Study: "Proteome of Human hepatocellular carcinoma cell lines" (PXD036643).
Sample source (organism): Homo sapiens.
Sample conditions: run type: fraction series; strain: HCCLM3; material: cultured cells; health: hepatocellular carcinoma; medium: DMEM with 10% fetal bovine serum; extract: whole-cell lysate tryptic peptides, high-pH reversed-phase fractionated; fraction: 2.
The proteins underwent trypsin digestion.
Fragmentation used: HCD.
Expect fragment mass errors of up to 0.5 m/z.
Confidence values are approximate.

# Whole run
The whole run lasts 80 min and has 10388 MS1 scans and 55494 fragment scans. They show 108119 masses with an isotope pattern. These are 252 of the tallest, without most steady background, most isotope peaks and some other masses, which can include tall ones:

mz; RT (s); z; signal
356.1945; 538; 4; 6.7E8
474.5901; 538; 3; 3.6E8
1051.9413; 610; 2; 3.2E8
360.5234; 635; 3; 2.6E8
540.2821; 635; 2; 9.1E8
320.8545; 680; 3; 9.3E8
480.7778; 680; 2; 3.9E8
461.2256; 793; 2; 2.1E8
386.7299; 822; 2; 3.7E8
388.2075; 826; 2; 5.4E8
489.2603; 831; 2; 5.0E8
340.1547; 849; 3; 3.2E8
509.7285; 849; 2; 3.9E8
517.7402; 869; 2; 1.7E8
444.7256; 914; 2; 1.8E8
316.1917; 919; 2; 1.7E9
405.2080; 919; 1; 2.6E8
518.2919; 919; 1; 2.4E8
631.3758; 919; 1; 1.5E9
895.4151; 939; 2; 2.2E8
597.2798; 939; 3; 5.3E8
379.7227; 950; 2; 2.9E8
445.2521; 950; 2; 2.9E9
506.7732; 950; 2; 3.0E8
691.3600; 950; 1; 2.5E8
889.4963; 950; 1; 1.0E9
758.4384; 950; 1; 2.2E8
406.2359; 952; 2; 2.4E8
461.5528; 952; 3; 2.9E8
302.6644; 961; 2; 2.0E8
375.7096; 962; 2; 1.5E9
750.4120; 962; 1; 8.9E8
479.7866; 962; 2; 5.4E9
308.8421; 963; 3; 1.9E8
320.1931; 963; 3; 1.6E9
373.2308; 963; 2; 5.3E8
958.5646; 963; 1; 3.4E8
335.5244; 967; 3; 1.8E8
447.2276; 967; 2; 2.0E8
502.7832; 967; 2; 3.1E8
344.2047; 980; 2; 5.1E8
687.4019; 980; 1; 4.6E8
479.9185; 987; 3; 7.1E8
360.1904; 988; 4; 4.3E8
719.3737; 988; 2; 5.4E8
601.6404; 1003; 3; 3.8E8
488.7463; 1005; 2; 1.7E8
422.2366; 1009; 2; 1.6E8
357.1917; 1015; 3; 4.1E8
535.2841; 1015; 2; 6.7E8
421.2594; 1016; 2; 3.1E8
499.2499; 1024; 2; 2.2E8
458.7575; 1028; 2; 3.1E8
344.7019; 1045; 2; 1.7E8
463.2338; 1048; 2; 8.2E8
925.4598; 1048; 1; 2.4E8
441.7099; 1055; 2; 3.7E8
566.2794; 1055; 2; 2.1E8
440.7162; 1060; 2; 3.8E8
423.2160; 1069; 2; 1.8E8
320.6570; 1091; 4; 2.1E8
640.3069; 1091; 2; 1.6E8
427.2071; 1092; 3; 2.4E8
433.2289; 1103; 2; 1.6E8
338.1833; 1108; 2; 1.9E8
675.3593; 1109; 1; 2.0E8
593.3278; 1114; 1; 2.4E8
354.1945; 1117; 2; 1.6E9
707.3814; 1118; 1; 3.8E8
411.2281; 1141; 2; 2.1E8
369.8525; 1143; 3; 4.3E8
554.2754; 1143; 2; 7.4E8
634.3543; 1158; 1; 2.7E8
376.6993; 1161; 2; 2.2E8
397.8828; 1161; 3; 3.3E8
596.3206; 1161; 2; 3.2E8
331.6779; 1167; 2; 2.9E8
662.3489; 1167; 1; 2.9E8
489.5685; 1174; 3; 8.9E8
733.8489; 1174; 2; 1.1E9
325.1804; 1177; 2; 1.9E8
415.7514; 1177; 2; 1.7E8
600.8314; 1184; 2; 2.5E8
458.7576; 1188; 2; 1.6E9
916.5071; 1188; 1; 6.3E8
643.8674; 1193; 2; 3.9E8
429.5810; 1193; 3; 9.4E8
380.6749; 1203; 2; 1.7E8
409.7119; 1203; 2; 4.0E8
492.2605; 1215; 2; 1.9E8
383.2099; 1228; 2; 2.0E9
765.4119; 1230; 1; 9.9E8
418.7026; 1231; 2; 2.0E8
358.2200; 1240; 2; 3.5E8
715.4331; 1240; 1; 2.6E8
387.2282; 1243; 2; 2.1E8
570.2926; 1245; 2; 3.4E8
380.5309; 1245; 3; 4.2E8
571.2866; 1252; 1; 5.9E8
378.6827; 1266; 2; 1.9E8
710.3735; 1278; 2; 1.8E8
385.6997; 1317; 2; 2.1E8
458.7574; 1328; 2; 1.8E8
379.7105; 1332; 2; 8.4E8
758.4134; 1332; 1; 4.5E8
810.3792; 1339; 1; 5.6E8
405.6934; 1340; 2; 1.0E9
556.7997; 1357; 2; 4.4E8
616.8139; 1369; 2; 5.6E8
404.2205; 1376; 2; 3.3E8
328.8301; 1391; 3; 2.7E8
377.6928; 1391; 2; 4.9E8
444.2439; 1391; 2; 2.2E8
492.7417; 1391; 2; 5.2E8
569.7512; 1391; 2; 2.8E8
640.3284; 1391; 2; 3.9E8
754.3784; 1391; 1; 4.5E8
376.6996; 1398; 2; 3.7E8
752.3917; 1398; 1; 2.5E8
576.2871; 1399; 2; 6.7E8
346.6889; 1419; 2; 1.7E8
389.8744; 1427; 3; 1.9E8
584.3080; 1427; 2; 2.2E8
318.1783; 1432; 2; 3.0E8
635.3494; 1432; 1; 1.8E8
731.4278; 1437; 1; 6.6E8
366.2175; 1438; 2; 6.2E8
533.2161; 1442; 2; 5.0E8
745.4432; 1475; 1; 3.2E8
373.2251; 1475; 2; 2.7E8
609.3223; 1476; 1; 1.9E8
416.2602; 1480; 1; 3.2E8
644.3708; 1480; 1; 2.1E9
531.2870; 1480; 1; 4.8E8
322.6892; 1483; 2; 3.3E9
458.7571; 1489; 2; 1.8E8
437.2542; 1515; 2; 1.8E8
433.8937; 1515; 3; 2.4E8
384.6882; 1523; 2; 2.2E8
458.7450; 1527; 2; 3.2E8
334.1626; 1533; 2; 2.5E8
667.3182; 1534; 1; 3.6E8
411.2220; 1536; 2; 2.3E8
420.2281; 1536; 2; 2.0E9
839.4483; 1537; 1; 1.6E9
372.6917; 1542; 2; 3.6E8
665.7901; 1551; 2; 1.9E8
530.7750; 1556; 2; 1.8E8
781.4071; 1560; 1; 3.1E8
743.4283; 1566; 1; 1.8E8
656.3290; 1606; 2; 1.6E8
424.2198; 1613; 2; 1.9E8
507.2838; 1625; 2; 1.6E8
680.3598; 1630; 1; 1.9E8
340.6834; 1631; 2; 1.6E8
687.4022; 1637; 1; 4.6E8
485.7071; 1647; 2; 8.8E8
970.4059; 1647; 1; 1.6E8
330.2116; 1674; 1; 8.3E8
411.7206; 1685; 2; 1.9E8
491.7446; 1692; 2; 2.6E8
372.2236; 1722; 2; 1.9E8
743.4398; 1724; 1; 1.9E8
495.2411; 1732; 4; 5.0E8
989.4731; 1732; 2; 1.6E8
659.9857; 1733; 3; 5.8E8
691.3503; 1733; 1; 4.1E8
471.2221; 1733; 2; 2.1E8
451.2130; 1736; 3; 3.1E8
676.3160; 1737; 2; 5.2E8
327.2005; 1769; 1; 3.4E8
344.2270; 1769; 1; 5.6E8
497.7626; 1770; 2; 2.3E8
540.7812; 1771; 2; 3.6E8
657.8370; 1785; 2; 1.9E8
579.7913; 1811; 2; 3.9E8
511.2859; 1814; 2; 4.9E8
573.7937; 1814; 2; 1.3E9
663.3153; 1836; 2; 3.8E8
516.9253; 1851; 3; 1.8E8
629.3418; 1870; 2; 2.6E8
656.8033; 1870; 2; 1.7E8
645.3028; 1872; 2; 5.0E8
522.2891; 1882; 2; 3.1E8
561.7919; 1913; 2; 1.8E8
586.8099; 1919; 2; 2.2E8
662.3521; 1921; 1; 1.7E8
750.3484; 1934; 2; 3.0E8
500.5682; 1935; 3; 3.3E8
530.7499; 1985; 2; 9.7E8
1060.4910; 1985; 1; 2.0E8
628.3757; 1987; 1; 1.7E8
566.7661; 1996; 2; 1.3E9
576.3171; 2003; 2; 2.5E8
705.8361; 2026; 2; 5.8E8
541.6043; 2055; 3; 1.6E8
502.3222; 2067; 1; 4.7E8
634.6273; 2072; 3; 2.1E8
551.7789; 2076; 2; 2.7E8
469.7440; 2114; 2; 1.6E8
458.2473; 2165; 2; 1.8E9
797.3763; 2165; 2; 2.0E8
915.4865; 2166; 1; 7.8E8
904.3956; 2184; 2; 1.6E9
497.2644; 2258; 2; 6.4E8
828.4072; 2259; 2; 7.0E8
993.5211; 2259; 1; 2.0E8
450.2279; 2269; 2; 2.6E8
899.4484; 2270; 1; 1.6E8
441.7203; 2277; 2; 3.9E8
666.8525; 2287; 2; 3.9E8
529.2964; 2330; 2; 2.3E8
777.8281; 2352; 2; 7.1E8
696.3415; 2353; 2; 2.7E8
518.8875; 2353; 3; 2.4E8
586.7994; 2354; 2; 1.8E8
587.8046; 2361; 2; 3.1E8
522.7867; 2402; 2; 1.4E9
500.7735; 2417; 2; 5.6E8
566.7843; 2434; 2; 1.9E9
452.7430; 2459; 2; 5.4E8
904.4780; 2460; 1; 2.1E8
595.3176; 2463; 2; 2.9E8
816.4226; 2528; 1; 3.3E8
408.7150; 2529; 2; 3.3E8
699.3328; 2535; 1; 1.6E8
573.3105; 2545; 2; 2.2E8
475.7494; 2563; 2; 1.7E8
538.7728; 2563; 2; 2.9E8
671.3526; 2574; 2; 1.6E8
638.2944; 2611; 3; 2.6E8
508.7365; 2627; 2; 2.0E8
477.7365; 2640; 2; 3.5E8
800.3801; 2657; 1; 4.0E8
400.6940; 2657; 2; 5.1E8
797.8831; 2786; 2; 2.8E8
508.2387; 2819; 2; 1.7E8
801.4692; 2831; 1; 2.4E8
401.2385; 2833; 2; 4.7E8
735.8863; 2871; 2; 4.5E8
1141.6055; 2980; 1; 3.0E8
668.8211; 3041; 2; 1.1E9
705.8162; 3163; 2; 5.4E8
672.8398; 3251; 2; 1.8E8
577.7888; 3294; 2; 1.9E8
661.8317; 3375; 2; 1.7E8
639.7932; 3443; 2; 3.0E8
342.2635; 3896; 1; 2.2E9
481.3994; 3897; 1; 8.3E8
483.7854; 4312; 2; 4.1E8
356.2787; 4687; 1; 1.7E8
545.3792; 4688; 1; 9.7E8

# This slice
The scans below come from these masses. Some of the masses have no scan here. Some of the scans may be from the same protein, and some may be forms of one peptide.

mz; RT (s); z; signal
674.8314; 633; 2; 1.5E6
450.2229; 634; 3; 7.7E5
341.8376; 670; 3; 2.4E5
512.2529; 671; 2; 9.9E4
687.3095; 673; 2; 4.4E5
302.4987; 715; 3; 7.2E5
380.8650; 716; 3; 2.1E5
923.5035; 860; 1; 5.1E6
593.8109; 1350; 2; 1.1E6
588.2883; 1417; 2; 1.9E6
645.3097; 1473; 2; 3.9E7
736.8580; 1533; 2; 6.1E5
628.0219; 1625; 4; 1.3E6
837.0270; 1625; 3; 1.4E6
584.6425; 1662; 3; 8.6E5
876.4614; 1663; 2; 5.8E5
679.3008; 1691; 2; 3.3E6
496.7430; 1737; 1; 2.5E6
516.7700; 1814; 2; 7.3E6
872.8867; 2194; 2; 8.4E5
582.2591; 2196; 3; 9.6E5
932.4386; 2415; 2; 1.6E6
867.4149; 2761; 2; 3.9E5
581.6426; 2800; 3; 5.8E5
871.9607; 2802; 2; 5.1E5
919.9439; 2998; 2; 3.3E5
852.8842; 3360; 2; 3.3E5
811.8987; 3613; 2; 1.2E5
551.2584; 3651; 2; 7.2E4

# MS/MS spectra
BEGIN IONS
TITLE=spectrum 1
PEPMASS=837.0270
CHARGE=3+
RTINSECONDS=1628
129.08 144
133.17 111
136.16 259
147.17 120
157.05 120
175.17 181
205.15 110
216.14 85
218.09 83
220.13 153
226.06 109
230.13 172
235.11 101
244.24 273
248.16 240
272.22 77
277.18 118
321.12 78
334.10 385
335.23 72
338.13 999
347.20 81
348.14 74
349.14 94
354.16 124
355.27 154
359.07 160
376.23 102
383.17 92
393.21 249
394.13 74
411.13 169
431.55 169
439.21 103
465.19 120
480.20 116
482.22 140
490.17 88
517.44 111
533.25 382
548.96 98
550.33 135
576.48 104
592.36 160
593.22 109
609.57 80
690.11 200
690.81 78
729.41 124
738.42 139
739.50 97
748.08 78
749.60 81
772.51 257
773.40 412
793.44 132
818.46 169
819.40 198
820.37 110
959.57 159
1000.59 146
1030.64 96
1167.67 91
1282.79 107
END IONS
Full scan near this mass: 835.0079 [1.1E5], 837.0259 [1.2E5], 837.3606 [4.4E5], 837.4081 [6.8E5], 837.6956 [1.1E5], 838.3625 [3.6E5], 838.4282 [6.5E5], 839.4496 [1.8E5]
Fragment matches:
147.17: y1
592.36: y5
729.41: y6
1030.64: y9
1167.67: y10
1282.79: y11
533.25: y14 3+
411.13: b3
959.57: b17 2+
129.08: y1-H2O
393.21: b3-H2O
133.17: a1
220.13: a2
383.17: a3
482.22: a4
230.13: b2-H2O or y2-H2O
248.16: y2 or b2
1000.59: y18 2+ or b9
136.16: immonium Y
394.13: b3-H2O 13C
Leading candidate: C(cam)SYVGC(cam)GESQVDHSTIHSQETK (confidence 0.90)
From: Ubiquitin carboxyl-terminal hydrolase 33 (USP33, Q8TEY7)

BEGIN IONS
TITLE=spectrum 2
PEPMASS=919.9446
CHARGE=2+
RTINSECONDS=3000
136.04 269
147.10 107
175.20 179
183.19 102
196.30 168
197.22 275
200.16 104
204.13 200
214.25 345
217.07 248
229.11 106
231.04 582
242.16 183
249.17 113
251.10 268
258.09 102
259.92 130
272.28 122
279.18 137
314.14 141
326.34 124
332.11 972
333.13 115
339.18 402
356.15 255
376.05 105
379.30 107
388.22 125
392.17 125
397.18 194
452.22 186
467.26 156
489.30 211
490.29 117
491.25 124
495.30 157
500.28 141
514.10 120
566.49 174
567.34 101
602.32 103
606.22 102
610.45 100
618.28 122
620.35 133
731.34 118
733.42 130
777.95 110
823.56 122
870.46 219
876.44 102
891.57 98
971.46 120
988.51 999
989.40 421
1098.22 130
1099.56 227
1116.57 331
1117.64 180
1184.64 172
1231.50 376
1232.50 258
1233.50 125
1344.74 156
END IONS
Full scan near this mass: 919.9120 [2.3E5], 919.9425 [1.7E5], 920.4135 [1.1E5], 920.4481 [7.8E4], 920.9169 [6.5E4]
Fragment matches:
147.10: y1
204.13: y2
376.05: y4
491.25: y5
620.35: y6
733.42: y7
870.46: y8
1184.64: y11
242.16: b2
356.15: b3
602.32: y6-H2O
339.18: b3-NH3
452.22: b4-NH3
823.56: b8-H2O
214.25: a2
Leading candidate: QLNLDASVQHLEDGDGK (confidence 0.99)
From: tRNA-splicing endonuclease subunit Sen54 (TSEN54, Q7Z6J9)

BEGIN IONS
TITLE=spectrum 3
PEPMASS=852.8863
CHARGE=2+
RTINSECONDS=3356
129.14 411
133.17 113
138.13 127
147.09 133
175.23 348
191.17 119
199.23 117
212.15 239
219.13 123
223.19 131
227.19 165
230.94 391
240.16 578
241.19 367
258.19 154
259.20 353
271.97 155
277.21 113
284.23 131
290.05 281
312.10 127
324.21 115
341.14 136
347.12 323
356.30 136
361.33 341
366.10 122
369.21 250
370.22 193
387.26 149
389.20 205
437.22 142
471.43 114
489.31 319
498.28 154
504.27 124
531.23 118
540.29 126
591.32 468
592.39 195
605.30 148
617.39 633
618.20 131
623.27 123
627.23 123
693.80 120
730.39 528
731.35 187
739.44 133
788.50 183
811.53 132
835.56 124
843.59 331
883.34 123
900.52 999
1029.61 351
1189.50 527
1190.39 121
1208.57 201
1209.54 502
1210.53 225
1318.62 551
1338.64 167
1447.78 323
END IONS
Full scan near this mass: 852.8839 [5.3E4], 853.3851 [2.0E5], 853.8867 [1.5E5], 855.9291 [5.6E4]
Fragment matches:
175.23: y1
361.33: y2
489.31: y3
617.39: y4
730.39: y5
843.59: y6
900.52: y7
1029.61: y8
1189.50: y9
1318.62: y10
1447.78: y11
788.50: y12 2+
258.19: b2
387.26: b3
471.43: y3-H2O
240.16: b2-H2O
369.21: b3-H2O
498.28: b4-H2O
618.20: y4 13C
731.35: y5 13C
1190.39: y9 13C
Leading candidate: EQEEC(cam)EGLLQQWR (confidence 0.99)
From: Protein angel homolog 1 (ANGEL1, Q9UNK9)

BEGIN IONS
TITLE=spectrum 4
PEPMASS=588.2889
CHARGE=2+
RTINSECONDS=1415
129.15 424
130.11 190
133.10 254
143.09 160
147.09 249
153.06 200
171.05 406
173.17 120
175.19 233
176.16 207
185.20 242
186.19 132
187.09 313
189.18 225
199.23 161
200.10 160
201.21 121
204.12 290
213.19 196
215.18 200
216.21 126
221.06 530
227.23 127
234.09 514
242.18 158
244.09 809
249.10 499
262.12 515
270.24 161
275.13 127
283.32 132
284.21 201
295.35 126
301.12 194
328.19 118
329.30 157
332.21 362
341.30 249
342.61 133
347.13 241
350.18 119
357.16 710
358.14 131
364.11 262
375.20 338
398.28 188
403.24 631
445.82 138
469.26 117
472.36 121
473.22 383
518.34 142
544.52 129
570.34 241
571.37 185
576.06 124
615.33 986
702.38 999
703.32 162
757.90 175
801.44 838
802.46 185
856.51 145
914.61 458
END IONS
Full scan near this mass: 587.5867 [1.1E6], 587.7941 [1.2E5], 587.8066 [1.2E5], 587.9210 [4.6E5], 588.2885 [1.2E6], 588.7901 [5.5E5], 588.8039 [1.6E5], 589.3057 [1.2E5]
Fragment matches:
147.09: y1
275.13: y3
332.21: y4
403.24: y5
518.34: y6
615.33: y7
702.38: y8
801.44: y9
914.61: y10
262.12: b2
375.20: b3
129.15: y1-H2O
244.09: b2-H2O
357.16: b3-H2O
133.10: a1
234.09: a2
347.13: a3
358.14: b3-H2O 13C
703.32: y8 13C
802.46: y9 13C
Leading candidate: C(cam)TIVSPDAGGAK (confidence 0.99)
From: Ribose-phosphate pyrophosphokinase 1 (PRPS1, P60891)

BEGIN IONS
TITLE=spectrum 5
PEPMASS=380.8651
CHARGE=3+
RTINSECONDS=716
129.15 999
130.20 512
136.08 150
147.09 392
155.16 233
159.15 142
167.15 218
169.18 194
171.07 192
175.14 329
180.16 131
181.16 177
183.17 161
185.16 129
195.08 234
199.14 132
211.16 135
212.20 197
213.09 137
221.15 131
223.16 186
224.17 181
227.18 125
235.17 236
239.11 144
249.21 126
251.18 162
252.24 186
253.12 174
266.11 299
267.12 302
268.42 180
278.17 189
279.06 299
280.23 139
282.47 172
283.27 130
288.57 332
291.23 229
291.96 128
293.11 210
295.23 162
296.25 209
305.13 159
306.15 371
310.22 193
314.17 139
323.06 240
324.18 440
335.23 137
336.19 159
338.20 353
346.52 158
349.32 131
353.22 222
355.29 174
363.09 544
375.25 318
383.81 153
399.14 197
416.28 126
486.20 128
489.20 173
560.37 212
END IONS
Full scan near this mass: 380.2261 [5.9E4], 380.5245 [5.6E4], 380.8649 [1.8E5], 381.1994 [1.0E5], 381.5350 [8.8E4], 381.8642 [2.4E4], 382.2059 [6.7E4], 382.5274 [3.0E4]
Fragment matches:
147.09: y1
278.17: y2
375.25: y3
489.20: y5
560.37: y6
349.32: y7 2+
291.23: b5 2+
355.29: b7 2+
383.81: b8 2+
288.57: b9 3+
129.15: y1-H2O
Leading candidate: KDSIHAGGPMK (confidence 0.98)
From: Serine/threonine-protein phosphatase 2B catalytic subunit gamma isoform (PPP3CC, P48454)

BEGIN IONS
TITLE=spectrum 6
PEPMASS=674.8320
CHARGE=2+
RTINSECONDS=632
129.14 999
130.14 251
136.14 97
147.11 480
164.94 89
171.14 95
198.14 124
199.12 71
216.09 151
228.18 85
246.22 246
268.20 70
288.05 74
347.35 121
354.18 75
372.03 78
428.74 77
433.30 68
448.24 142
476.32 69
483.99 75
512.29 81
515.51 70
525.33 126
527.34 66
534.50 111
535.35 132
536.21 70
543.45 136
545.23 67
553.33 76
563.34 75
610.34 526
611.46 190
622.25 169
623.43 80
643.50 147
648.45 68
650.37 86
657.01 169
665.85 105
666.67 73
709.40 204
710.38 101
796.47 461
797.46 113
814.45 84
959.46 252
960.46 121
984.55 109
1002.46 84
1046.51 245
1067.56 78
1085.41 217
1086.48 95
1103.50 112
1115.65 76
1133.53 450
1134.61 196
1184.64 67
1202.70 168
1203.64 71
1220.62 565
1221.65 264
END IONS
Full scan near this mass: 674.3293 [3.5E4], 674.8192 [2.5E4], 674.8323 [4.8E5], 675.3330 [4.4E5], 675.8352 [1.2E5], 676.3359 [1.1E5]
Fragment matches:
147.11: y1
246.22: y2
347.35: y3
448.24: y4
535.35: y5
709.40: y7
796.47: y8
959.46: y9
1046.51: y10
1133.53: y11
1220.62: y12
216.09: b2
553.33: b5
814.45: b8
1002.46: b10
1103.50: b11
129.14: y1-H2O
228.18: y2-H2O
1115.65: y11-H2O
198.14: b2-H2O
1085.41: b11-H2O
1184.64: b12-H2O
525.33: a5
622.25: y6 or b6-H2O
665.85: precursor-H2O 2+
136.14: immonium Y
710.38: y7 13C
797.46: y8 13C
960.46: y9 13C
1134.61: y11 13C
1221.65: y12 13C
Leading candidate: KSSSYSSSSTTVK (confidence 0.99)
From: Proteinase-activated receptor 2 (F2RL1, P55085)

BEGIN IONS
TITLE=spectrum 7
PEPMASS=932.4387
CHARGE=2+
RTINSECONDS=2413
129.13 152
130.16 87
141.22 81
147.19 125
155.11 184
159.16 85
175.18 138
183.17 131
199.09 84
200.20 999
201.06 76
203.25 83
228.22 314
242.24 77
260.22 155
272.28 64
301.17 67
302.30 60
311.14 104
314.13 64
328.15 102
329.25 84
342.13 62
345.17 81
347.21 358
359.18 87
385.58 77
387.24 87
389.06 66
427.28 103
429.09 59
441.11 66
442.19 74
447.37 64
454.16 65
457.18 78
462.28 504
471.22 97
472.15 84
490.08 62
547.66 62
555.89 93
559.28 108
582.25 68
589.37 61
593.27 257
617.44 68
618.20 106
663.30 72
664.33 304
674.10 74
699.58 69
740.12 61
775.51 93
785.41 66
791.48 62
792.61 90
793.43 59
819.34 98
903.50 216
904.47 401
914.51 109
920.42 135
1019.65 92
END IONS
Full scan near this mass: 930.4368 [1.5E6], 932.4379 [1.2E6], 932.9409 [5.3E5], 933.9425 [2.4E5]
Fragment matches:
147.19: y1
260.22: y2
347.21: y3
462.28: y4
593.27: y5
664.33: y6
920.42: y8
1019.65: y9
819.34: y15 2+
228.22: b2
129.13: y1-H2O
242.24: y2-H2O
903.50: y8-NH3
311.14: b3-H2O
200.20: a2
301.17: a3
Leading candidate: NITGTDDQVQQAMN(deam)SLK (confidence 0.99)
From: Pseudouridylate synthase 7 homolog (PUS7, Q96PZ0)

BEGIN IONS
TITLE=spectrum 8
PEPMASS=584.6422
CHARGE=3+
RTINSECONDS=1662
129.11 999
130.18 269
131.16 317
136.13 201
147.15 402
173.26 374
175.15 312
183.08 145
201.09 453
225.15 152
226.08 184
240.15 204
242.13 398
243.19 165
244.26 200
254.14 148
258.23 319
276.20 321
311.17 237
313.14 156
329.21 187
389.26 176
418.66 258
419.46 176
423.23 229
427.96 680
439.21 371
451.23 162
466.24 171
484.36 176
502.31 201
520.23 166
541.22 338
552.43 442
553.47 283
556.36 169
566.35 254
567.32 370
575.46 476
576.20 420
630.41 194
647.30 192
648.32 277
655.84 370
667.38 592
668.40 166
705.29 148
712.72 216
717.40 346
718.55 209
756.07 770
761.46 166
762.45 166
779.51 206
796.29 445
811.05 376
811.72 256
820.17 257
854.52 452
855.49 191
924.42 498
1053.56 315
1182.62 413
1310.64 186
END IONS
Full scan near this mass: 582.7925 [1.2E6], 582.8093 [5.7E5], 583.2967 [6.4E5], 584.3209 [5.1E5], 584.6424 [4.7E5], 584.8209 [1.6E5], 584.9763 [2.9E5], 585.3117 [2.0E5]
Fragment matches:
175.15: y1
439.21: y3
552.43: y4
667.38: y5
796.29: y6
924.42: y7
1053.56: y8
1182.62: y9
1310.64: y10
655.84: y10 2+
712.72: y11 2+
756.07: y12 2+
820.17: y13 2+
242.13: b2
329.21: b3
225.15: b2-NH3
311.17: b3-H2O
648.32: b11-H2O 2+
647.30: y10-NH3 2+ or y10-H2O 2+
136.13: immonium Y
668.40: y5 13C
Leading candidate: IQSIKEEKEDITYR (confidence 0.99)
From: Unconventional myosin-IXb (MYO9B, Q13459)

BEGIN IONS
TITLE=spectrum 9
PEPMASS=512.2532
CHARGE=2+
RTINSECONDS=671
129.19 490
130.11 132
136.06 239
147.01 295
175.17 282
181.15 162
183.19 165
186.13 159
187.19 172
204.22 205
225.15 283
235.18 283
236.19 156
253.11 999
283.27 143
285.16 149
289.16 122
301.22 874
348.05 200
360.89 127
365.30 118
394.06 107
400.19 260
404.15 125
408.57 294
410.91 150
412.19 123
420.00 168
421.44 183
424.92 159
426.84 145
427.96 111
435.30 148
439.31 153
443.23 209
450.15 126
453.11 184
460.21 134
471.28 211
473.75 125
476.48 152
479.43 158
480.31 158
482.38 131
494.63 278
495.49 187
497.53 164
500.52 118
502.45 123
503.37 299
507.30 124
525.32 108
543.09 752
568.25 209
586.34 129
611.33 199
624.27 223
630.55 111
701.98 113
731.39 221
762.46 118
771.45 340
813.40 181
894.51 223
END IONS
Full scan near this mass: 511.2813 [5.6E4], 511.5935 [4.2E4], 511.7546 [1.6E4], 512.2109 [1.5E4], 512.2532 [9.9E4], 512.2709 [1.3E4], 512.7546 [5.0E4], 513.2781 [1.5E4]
Fragment matches:
147.01: y1
204.22: y2
301.22: y3
525.32: y5
624.27: y6
771.45: y7
253.11: b2
400.19: b3
586.34: b5
129.19: y1-H2O
186.13: y2-H2O
507.30: y5-H2O
235.18: b2-H2O
568.25: b5-H2O
225.15: a2
503.37: precursor-H2O 2+
Leading candidate: DHFVSHPGK (confidence 0.99)
From: Protein mono-ADP-ribosyltransferase PARP3 (PARP3, Q9Y6F1)

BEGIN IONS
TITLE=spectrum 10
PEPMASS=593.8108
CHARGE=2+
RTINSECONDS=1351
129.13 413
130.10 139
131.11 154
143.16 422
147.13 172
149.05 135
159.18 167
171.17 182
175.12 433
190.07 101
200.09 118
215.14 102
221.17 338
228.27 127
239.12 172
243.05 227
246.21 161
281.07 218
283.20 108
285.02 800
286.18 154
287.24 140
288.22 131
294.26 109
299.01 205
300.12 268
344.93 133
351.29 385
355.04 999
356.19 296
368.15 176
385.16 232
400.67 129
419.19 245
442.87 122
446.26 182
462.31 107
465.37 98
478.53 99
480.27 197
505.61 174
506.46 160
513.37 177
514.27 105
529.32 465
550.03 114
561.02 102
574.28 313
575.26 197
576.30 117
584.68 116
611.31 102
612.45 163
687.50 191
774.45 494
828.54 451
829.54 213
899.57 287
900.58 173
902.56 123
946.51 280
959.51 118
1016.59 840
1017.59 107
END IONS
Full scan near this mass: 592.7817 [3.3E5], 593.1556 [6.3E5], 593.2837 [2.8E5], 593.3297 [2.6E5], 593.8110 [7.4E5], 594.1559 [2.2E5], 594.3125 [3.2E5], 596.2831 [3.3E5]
Fragment matches:
175.12: y1
246.21: y2
446.26: y4
574.28: y5
687.50: y6
774.45: y7
902.56: y8
959.51: y9
480.27: y9 2+
1016.59: y10
171.17: b2
285.02: b4
143.16: a2
200.09: a3
385.16: a5
584.68: precursor-H2O 2+
1017.59: y10 13C
Leading candidate: AVGGQSLQAEAR (confidence 0.99)
From: SH3 domain and tetratricopeptide repeat-containing protein 1 (SH3TC1, Q8TE82)

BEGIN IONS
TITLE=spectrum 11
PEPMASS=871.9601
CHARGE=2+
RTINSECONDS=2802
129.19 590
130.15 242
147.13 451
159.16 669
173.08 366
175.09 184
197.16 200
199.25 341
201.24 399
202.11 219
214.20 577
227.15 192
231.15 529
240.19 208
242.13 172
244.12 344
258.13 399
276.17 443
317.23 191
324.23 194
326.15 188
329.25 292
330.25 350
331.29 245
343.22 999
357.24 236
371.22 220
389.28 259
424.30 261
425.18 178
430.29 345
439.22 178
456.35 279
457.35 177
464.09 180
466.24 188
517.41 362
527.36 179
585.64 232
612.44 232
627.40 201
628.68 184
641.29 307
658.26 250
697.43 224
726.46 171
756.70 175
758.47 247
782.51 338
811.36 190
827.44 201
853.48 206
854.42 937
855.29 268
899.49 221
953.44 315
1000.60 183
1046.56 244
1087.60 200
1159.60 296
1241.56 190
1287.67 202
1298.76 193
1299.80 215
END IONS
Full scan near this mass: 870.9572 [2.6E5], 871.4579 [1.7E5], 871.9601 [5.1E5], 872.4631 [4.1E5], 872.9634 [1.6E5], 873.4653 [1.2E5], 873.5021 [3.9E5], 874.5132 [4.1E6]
Fragment matches:
147.13: y1
276.17: y2
389.28: y3
466.24: y8 2+
1046.56: y9
1159.60: y10
1287.67: y11
214.20: b2
343.22: b3
456.35: b4
697.43: b6
1241.56: b11
129.19: y1-H2O
258.13: y2-H2O
371.22: y3-H2O
197.16: b2-NH3
326.15: b3-NH3
439.22: b4-NH3
899.49: a8
Leading candidate: VNELKLDDNEALIEK (confidence 0.99)
From: Signal recognition particle subunit SRP54 (SRP54, P61011)

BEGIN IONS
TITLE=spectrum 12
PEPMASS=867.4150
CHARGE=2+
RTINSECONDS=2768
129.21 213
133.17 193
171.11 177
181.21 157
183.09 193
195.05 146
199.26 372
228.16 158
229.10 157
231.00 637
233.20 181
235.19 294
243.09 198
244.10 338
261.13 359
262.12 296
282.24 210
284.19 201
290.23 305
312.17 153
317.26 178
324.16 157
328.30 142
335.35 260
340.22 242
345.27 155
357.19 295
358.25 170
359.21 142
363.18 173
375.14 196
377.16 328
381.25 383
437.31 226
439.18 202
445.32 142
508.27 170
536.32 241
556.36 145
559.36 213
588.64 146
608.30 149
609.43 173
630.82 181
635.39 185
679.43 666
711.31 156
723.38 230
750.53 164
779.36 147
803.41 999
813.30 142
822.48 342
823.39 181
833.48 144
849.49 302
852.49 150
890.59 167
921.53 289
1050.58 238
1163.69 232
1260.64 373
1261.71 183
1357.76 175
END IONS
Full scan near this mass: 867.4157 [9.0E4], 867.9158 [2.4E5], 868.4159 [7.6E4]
Fragment matches:
335.35: y3
608.30: y6
723.38: y7
822.48: y8
921.53: y9
1050.58: y10
1163.69: y11
1260.64: y12
630.82: y12 2+
1357.76: y13
679.43: y13 2+
290.23: b2
377.16: b3
813.30: b7
129.21: y1-H2O
317.26: y3-H2O
133.17: a1
823.39: y8 13C
1261.71: y12 13C
Leading candidate: C(cam)ESPPLEVVDTTASTK (confidence 0.99)
From: Proliferation marker protein Ki-67 (MKI67, P46013)

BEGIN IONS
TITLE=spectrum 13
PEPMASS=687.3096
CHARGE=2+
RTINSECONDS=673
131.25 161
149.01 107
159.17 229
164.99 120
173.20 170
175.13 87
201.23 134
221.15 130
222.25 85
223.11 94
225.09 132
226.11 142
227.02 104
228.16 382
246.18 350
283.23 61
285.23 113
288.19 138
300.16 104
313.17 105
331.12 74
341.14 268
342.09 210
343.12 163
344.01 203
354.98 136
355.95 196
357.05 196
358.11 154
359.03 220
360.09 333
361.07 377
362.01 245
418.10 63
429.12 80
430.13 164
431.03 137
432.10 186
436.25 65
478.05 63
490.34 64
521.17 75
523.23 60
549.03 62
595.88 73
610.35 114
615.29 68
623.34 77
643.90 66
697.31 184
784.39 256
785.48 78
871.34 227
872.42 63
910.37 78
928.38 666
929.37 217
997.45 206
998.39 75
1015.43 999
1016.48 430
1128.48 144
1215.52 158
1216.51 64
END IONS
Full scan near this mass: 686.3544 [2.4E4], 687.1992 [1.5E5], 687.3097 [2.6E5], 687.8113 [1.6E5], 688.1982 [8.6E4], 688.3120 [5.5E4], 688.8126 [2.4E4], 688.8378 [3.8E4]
Fragment matches:
175.13: y1
436.25: y4
523.23: y5
610.35: y6
697.31: y7
784.39: y8
871.34: y9
928.38: y10
1015.43: y11
1128.48: y12
1215.52: y13
643.90: y14 2+
159.17: b2
246.18: b3
228.16: b3-H2O
341.14: b4-H2O
997.45: y11-H2O or a12
785.48: y8 13C
872.42: y9 13C
929.37: y10 13C
1016.48: y11 13C
1216.51: y13 13C
Leading candidate: SASLSGSSSSSSSSR (confidence 0.99)
From: Serine/arginine repetitive matrix protein 1 (SRRM1, Q8IYB3)

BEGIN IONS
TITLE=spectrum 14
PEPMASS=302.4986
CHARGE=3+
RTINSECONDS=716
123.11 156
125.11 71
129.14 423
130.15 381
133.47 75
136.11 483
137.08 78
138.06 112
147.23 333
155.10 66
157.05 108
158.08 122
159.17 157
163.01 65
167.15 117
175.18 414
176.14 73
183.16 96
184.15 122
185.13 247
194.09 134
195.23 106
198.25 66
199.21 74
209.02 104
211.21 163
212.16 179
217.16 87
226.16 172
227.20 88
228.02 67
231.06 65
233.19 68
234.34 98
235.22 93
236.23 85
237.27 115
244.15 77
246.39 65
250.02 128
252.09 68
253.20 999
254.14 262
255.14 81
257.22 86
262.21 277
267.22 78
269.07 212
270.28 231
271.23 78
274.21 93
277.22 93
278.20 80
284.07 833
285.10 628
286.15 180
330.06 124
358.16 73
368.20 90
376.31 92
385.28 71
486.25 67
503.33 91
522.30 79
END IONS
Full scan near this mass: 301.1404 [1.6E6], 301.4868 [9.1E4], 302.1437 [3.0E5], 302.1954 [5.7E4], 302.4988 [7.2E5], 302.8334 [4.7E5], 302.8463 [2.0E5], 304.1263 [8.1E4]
Fragment matches:
175.18: y1
244.15: a3
157.05: a2 or y1-H2O
185.13: b2 or b4 2+
269.07: y5 2+ or b6 2+
Leading candidate: SPSPAPPPR (confidence 0.40); alternatively RNMIQSR picked at isotope +1 (confidence 0.05); alternatively anything else (confidence 0.55)
Another sequence also explains some of the peaks.
From: Serine/arginine repetitive matrix protein 1 (SRRM1, Q8IYB3), if the peptide is right

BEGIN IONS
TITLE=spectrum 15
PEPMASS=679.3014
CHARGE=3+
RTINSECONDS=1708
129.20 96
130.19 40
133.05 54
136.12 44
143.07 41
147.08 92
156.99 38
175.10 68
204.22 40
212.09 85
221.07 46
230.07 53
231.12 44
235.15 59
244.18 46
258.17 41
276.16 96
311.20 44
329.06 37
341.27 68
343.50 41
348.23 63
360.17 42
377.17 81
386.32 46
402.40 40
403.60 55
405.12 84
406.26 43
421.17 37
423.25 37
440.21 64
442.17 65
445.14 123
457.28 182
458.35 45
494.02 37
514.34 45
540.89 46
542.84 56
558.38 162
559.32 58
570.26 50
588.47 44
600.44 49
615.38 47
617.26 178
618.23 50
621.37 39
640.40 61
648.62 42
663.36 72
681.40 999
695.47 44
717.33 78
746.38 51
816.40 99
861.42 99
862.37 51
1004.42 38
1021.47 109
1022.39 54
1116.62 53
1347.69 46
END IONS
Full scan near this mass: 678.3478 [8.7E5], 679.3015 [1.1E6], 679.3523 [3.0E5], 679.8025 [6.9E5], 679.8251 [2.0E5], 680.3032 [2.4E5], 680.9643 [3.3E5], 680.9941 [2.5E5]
Fragment matches: no assignments
Leading candidate: unknown

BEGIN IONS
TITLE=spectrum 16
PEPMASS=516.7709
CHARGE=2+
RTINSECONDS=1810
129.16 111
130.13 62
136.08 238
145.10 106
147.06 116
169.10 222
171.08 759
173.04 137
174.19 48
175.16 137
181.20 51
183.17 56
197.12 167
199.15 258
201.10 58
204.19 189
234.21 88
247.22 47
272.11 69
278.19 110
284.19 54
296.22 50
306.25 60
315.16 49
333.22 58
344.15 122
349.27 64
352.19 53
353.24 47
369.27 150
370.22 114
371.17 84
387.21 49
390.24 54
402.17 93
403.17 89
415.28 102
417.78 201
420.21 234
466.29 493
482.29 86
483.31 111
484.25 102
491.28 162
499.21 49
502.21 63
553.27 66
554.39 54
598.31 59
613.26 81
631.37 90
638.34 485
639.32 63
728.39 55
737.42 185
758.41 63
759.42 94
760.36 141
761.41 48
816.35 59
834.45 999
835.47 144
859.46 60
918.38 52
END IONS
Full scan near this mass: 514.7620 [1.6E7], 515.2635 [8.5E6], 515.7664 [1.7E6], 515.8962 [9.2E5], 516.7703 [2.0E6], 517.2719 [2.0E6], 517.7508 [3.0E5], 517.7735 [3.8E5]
Fragment matches:
147.06: y1
204.19: y2
333.22: y3
420.21: y4
491.28: y5
638.34: y6
737.42: y7
369.27: y7 2+
834.45: y8
417.78: y8 2+
466.29: y9 2+
199.15: b2
296.22: b3
613.26: b6
129.16: y1-H2O
315.16: y3-H2O
402.17: y4-H2O
816.35: y8-H2O
181.20: b2-H2O
278.19: b3-H2O
171.08: a2
639.32: y6 13C
835.47: y8 13C
Leading candidate: TPPVFASEGK (confidence 0.99)
From: Pseudouridylate synthase 7 homolog (PUS7, Q96PZ0)

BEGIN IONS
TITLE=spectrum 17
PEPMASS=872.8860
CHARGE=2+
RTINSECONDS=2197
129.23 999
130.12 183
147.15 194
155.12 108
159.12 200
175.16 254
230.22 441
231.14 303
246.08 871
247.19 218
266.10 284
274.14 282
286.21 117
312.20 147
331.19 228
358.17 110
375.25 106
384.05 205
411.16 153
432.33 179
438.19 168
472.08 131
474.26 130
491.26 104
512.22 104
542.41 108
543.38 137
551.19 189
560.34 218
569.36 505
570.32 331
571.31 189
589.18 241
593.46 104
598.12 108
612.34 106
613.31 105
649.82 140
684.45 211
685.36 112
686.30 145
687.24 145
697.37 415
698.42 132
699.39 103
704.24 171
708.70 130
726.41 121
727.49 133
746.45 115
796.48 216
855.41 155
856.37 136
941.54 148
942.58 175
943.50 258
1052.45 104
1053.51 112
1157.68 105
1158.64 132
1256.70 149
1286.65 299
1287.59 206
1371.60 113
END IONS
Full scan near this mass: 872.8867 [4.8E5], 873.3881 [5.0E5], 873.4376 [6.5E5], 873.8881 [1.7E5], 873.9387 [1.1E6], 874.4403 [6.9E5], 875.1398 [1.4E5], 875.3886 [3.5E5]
Fragment matches:
175.16: y1
312.20: y2
411.16: y3
512.22: y4
569.36: y5
684.45: y6
941.54: y8
274.14: b2
375.25: b3
796.48: y7-NH3
1052.45: y9-NH3
472.08: b4-H2O
1158.64: b9-H2O
246.08: a2
159.12: immonium W
685.36: y6 13C
Leading candidate: C(cam)ITDWQQEDGTVHR (confidence 0.99)
From: Interleukin-6 receptor subunit beta (IL6ST, P40189)

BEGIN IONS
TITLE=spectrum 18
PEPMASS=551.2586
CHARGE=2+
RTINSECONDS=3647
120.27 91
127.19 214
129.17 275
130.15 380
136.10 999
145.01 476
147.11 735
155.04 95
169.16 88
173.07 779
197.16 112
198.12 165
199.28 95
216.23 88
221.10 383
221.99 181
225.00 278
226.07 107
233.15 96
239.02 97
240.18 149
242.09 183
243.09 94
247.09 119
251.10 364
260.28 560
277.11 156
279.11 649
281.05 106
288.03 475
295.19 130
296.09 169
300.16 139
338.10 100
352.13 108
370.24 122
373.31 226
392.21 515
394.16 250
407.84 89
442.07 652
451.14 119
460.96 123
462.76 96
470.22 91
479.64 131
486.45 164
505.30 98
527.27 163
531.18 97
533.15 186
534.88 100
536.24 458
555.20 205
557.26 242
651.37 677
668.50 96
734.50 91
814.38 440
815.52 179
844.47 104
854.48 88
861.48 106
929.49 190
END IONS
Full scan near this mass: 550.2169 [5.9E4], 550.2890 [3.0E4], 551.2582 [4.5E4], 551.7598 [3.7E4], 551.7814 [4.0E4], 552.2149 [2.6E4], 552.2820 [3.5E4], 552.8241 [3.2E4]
Fragment matches:
147.11: y1
260.28: y2
373.31: y3
536.24: y4
651.37: y5
814.38: y6
407.84: y6 2+
929.49: y7
173.07: b2
288.03: b3
451.14: b4
129.17: y1-H2O
155.04: b2-H2O
145.01: a2
136.10: immonium Y
815.52: y6 13C
Leading candidate: DGDYDYLIK (confidence 0.99)
From: Ras-related protein Rab-27B (RAB27B, O00194) (or a close relative)

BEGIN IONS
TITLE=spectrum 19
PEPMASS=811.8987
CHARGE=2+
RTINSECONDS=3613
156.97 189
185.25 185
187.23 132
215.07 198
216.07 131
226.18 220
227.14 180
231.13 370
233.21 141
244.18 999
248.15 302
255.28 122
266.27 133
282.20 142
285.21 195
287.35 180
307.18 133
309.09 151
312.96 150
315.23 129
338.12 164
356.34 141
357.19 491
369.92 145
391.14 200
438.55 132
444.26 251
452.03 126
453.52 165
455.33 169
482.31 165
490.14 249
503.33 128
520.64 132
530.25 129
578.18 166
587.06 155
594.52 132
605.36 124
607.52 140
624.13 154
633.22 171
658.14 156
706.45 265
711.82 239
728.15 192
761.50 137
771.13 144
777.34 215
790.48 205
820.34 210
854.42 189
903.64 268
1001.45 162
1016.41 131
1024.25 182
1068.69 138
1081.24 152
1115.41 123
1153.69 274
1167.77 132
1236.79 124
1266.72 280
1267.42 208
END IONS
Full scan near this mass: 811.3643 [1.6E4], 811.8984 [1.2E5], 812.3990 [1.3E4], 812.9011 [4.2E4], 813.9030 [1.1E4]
Fragment matches:
248.15: y2
490.14: y4
605.36: y5
706.45: y6
820.34: y7
1153.69: y10
1266.72: y11
244.18: b2
357.19: b3
231.13: y2-NH3
226.18: b2-H2O
1001.45: b9-NH3
Leading candidate: QDILGFENTDLETK (confidence 0.99)
From: Nephrocystin-3 (NPHP3, Q7Z494)

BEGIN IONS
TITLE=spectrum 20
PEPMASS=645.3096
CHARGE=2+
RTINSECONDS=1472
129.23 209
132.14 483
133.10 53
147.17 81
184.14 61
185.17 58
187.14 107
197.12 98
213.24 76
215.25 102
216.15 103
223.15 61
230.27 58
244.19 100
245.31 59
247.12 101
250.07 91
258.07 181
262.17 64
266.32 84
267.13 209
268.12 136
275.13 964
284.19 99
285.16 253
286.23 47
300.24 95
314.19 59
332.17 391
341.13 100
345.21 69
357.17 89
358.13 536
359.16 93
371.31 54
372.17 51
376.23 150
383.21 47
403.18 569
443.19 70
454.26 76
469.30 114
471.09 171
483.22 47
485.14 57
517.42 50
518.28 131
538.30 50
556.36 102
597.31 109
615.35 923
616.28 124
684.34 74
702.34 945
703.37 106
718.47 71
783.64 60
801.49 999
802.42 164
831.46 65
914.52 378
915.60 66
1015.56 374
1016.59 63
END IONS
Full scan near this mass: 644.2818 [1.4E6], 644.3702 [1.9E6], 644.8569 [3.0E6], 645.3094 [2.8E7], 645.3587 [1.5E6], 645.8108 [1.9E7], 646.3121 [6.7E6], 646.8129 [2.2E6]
Compared with scan 4, the neutral mass is about 114.04 Da heavier. Shared peaks include that scan's y1, y4, y5, y6, y7, y8, y9 and y10. Moved by the same mass: scan 4's b2 to 376.23 (b3 here).
Fragment matches:
147.17: y1
332.17: y4
403.18: y5
518.28: y6
615.35: y7
702.34: y8
801.49: y9
914.52: y10
1015.56: y11
376.23: b3
314.19: y4-H2O
597.31: y7-H2O
684.34: y8-H2O
258.07: b2-NH3
358.13: b3-H2O
247.12: a2
275.13: b2 or y3
616.28: y7 13C
703.37: y8 13C
802.42: y9 13C
915.60: y10 13C
1016.59: y11 13C
Leading candidate: NC(cam)TIVSPDAGGAK (confidence 0.99)
From: Ribose-phosphate pyrophosphokinase 1 (PRPS1, P60891)

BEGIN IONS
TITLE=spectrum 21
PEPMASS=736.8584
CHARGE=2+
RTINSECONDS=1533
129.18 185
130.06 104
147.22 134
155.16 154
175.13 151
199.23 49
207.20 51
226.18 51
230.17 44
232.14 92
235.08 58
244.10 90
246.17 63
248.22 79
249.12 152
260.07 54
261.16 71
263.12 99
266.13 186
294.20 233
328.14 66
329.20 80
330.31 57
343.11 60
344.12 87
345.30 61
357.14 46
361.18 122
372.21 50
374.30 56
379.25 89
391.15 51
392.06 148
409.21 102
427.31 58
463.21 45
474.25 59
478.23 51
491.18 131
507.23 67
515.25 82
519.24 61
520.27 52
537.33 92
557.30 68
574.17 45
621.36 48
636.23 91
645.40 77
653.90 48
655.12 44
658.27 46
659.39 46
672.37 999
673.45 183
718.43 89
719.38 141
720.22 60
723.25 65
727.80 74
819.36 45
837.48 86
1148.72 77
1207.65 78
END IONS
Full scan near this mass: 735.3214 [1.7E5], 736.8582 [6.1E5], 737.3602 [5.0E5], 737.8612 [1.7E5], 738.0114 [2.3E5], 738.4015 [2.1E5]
Fragment matches:
147.22: y1
294.20: y2
409.21: y3
537.33: y4
837.48: y7
1207.65: y10
266.13: b2
379.25: b3
507.23: b4
129.18: y1-H2O
391.15: y3-H2O
519.24: y4-H2O
248.22: b2-H2O
249.12: b2-NH3
361.18: b3-H2O
636.23: y5 or b5
Leading candidate: HQIQENSVQDFK (confidence 0.99)
From: Ubiquitin carboxyl-terminal hydrolase 33 (USP33, Q8TEY7)

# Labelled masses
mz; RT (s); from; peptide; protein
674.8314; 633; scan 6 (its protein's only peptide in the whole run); KSSSYSSSSTTVK; F2RL1 (rests on one peptide)
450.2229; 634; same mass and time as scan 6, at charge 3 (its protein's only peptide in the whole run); KSSSYSSSSTTVK; F2RL1 (rests on one peptide)
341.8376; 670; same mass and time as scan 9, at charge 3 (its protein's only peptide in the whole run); DHFVSHPGK; PARP3 (rests on one peptide)
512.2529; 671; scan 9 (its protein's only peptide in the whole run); DHFVSHPGK; PARP3 (rests on one peptide)
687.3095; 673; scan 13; SASLSGSSSSSSSSR; SRRM1
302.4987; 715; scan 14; SPSPAPPPR (only a guess); SRRM1, if the peptide is right
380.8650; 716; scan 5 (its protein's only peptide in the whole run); KDSIHAGGPMK; PPP3CC (rests on one peptide)
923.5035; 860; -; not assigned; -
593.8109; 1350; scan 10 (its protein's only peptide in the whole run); AVGGQSLQAEAR; SH3TC1 (rests on one peptide)
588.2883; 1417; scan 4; C(cam)TIVSPDAGGAK; PRPS1
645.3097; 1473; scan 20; NC(cam)TIVSPDAGGAK; PRPS1
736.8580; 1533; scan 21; HQIQENSVQDFK; USP33
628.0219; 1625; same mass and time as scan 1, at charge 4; C(cam)SYVGC(cam)GESQVDHSTIHSQETK; USP33
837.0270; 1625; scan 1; C(cam)SYVGC(cam)GESQVDHSTIHSQETK; USP33
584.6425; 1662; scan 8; IQSIKEEKEDITYR; MYO9B
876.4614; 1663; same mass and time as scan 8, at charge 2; IQSIKEEKEDITYR; MYO9B
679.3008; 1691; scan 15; not assigned; -
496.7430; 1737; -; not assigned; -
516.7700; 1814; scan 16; TPPVFASEGK; PUS7
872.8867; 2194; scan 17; C(cam)ITDWQQEDGTVHR; IL6ST
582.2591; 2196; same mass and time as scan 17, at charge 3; C(cam)ITDWQQEDGTVHR; IL6ST
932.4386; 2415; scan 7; NITGTDDQVQQAMN(deam)SLK; PUS7
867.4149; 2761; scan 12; C(cam)ESPPLEVVDTTASTK; MKI67
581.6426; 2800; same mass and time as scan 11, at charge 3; VNELKLDDNEALIEK; SRP54
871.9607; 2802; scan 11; VNELKLDDNEALIEK; SRP54
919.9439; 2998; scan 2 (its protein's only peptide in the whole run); QLNLDASVQHLEDGDGK; TSEN54 (rests on one peptide)
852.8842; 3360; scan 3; EQEEC(cam)EGLLQQWR; ANGEL1
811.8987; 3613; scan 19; QDILGFENTDLETK; NPHP3
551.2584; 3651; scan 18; DGDYDYLIK; RAB27B (or a close relative)

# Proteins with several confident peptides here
- Scans 1 and 21: 2 peptides of Ubiquitin carboxyl-terminal hydrolase 33 (USP33, Q8TEY7). These scans cover residues 79-100 and 140-151 of its 942 residues.
- Scans 4 and 20: 2 peptides of Ribose-phosphate pyrophosphokinase 1 (PRPS1, P60891). These scans cover residues 164-176 of its 318 residues.
- Scans 7 and 16: 2 peptides of Pseudouridylate synthase 7 homolog (PUS7, Q96PZ0). These scans cover residues 351-367 and 610-619 of its 661 residues.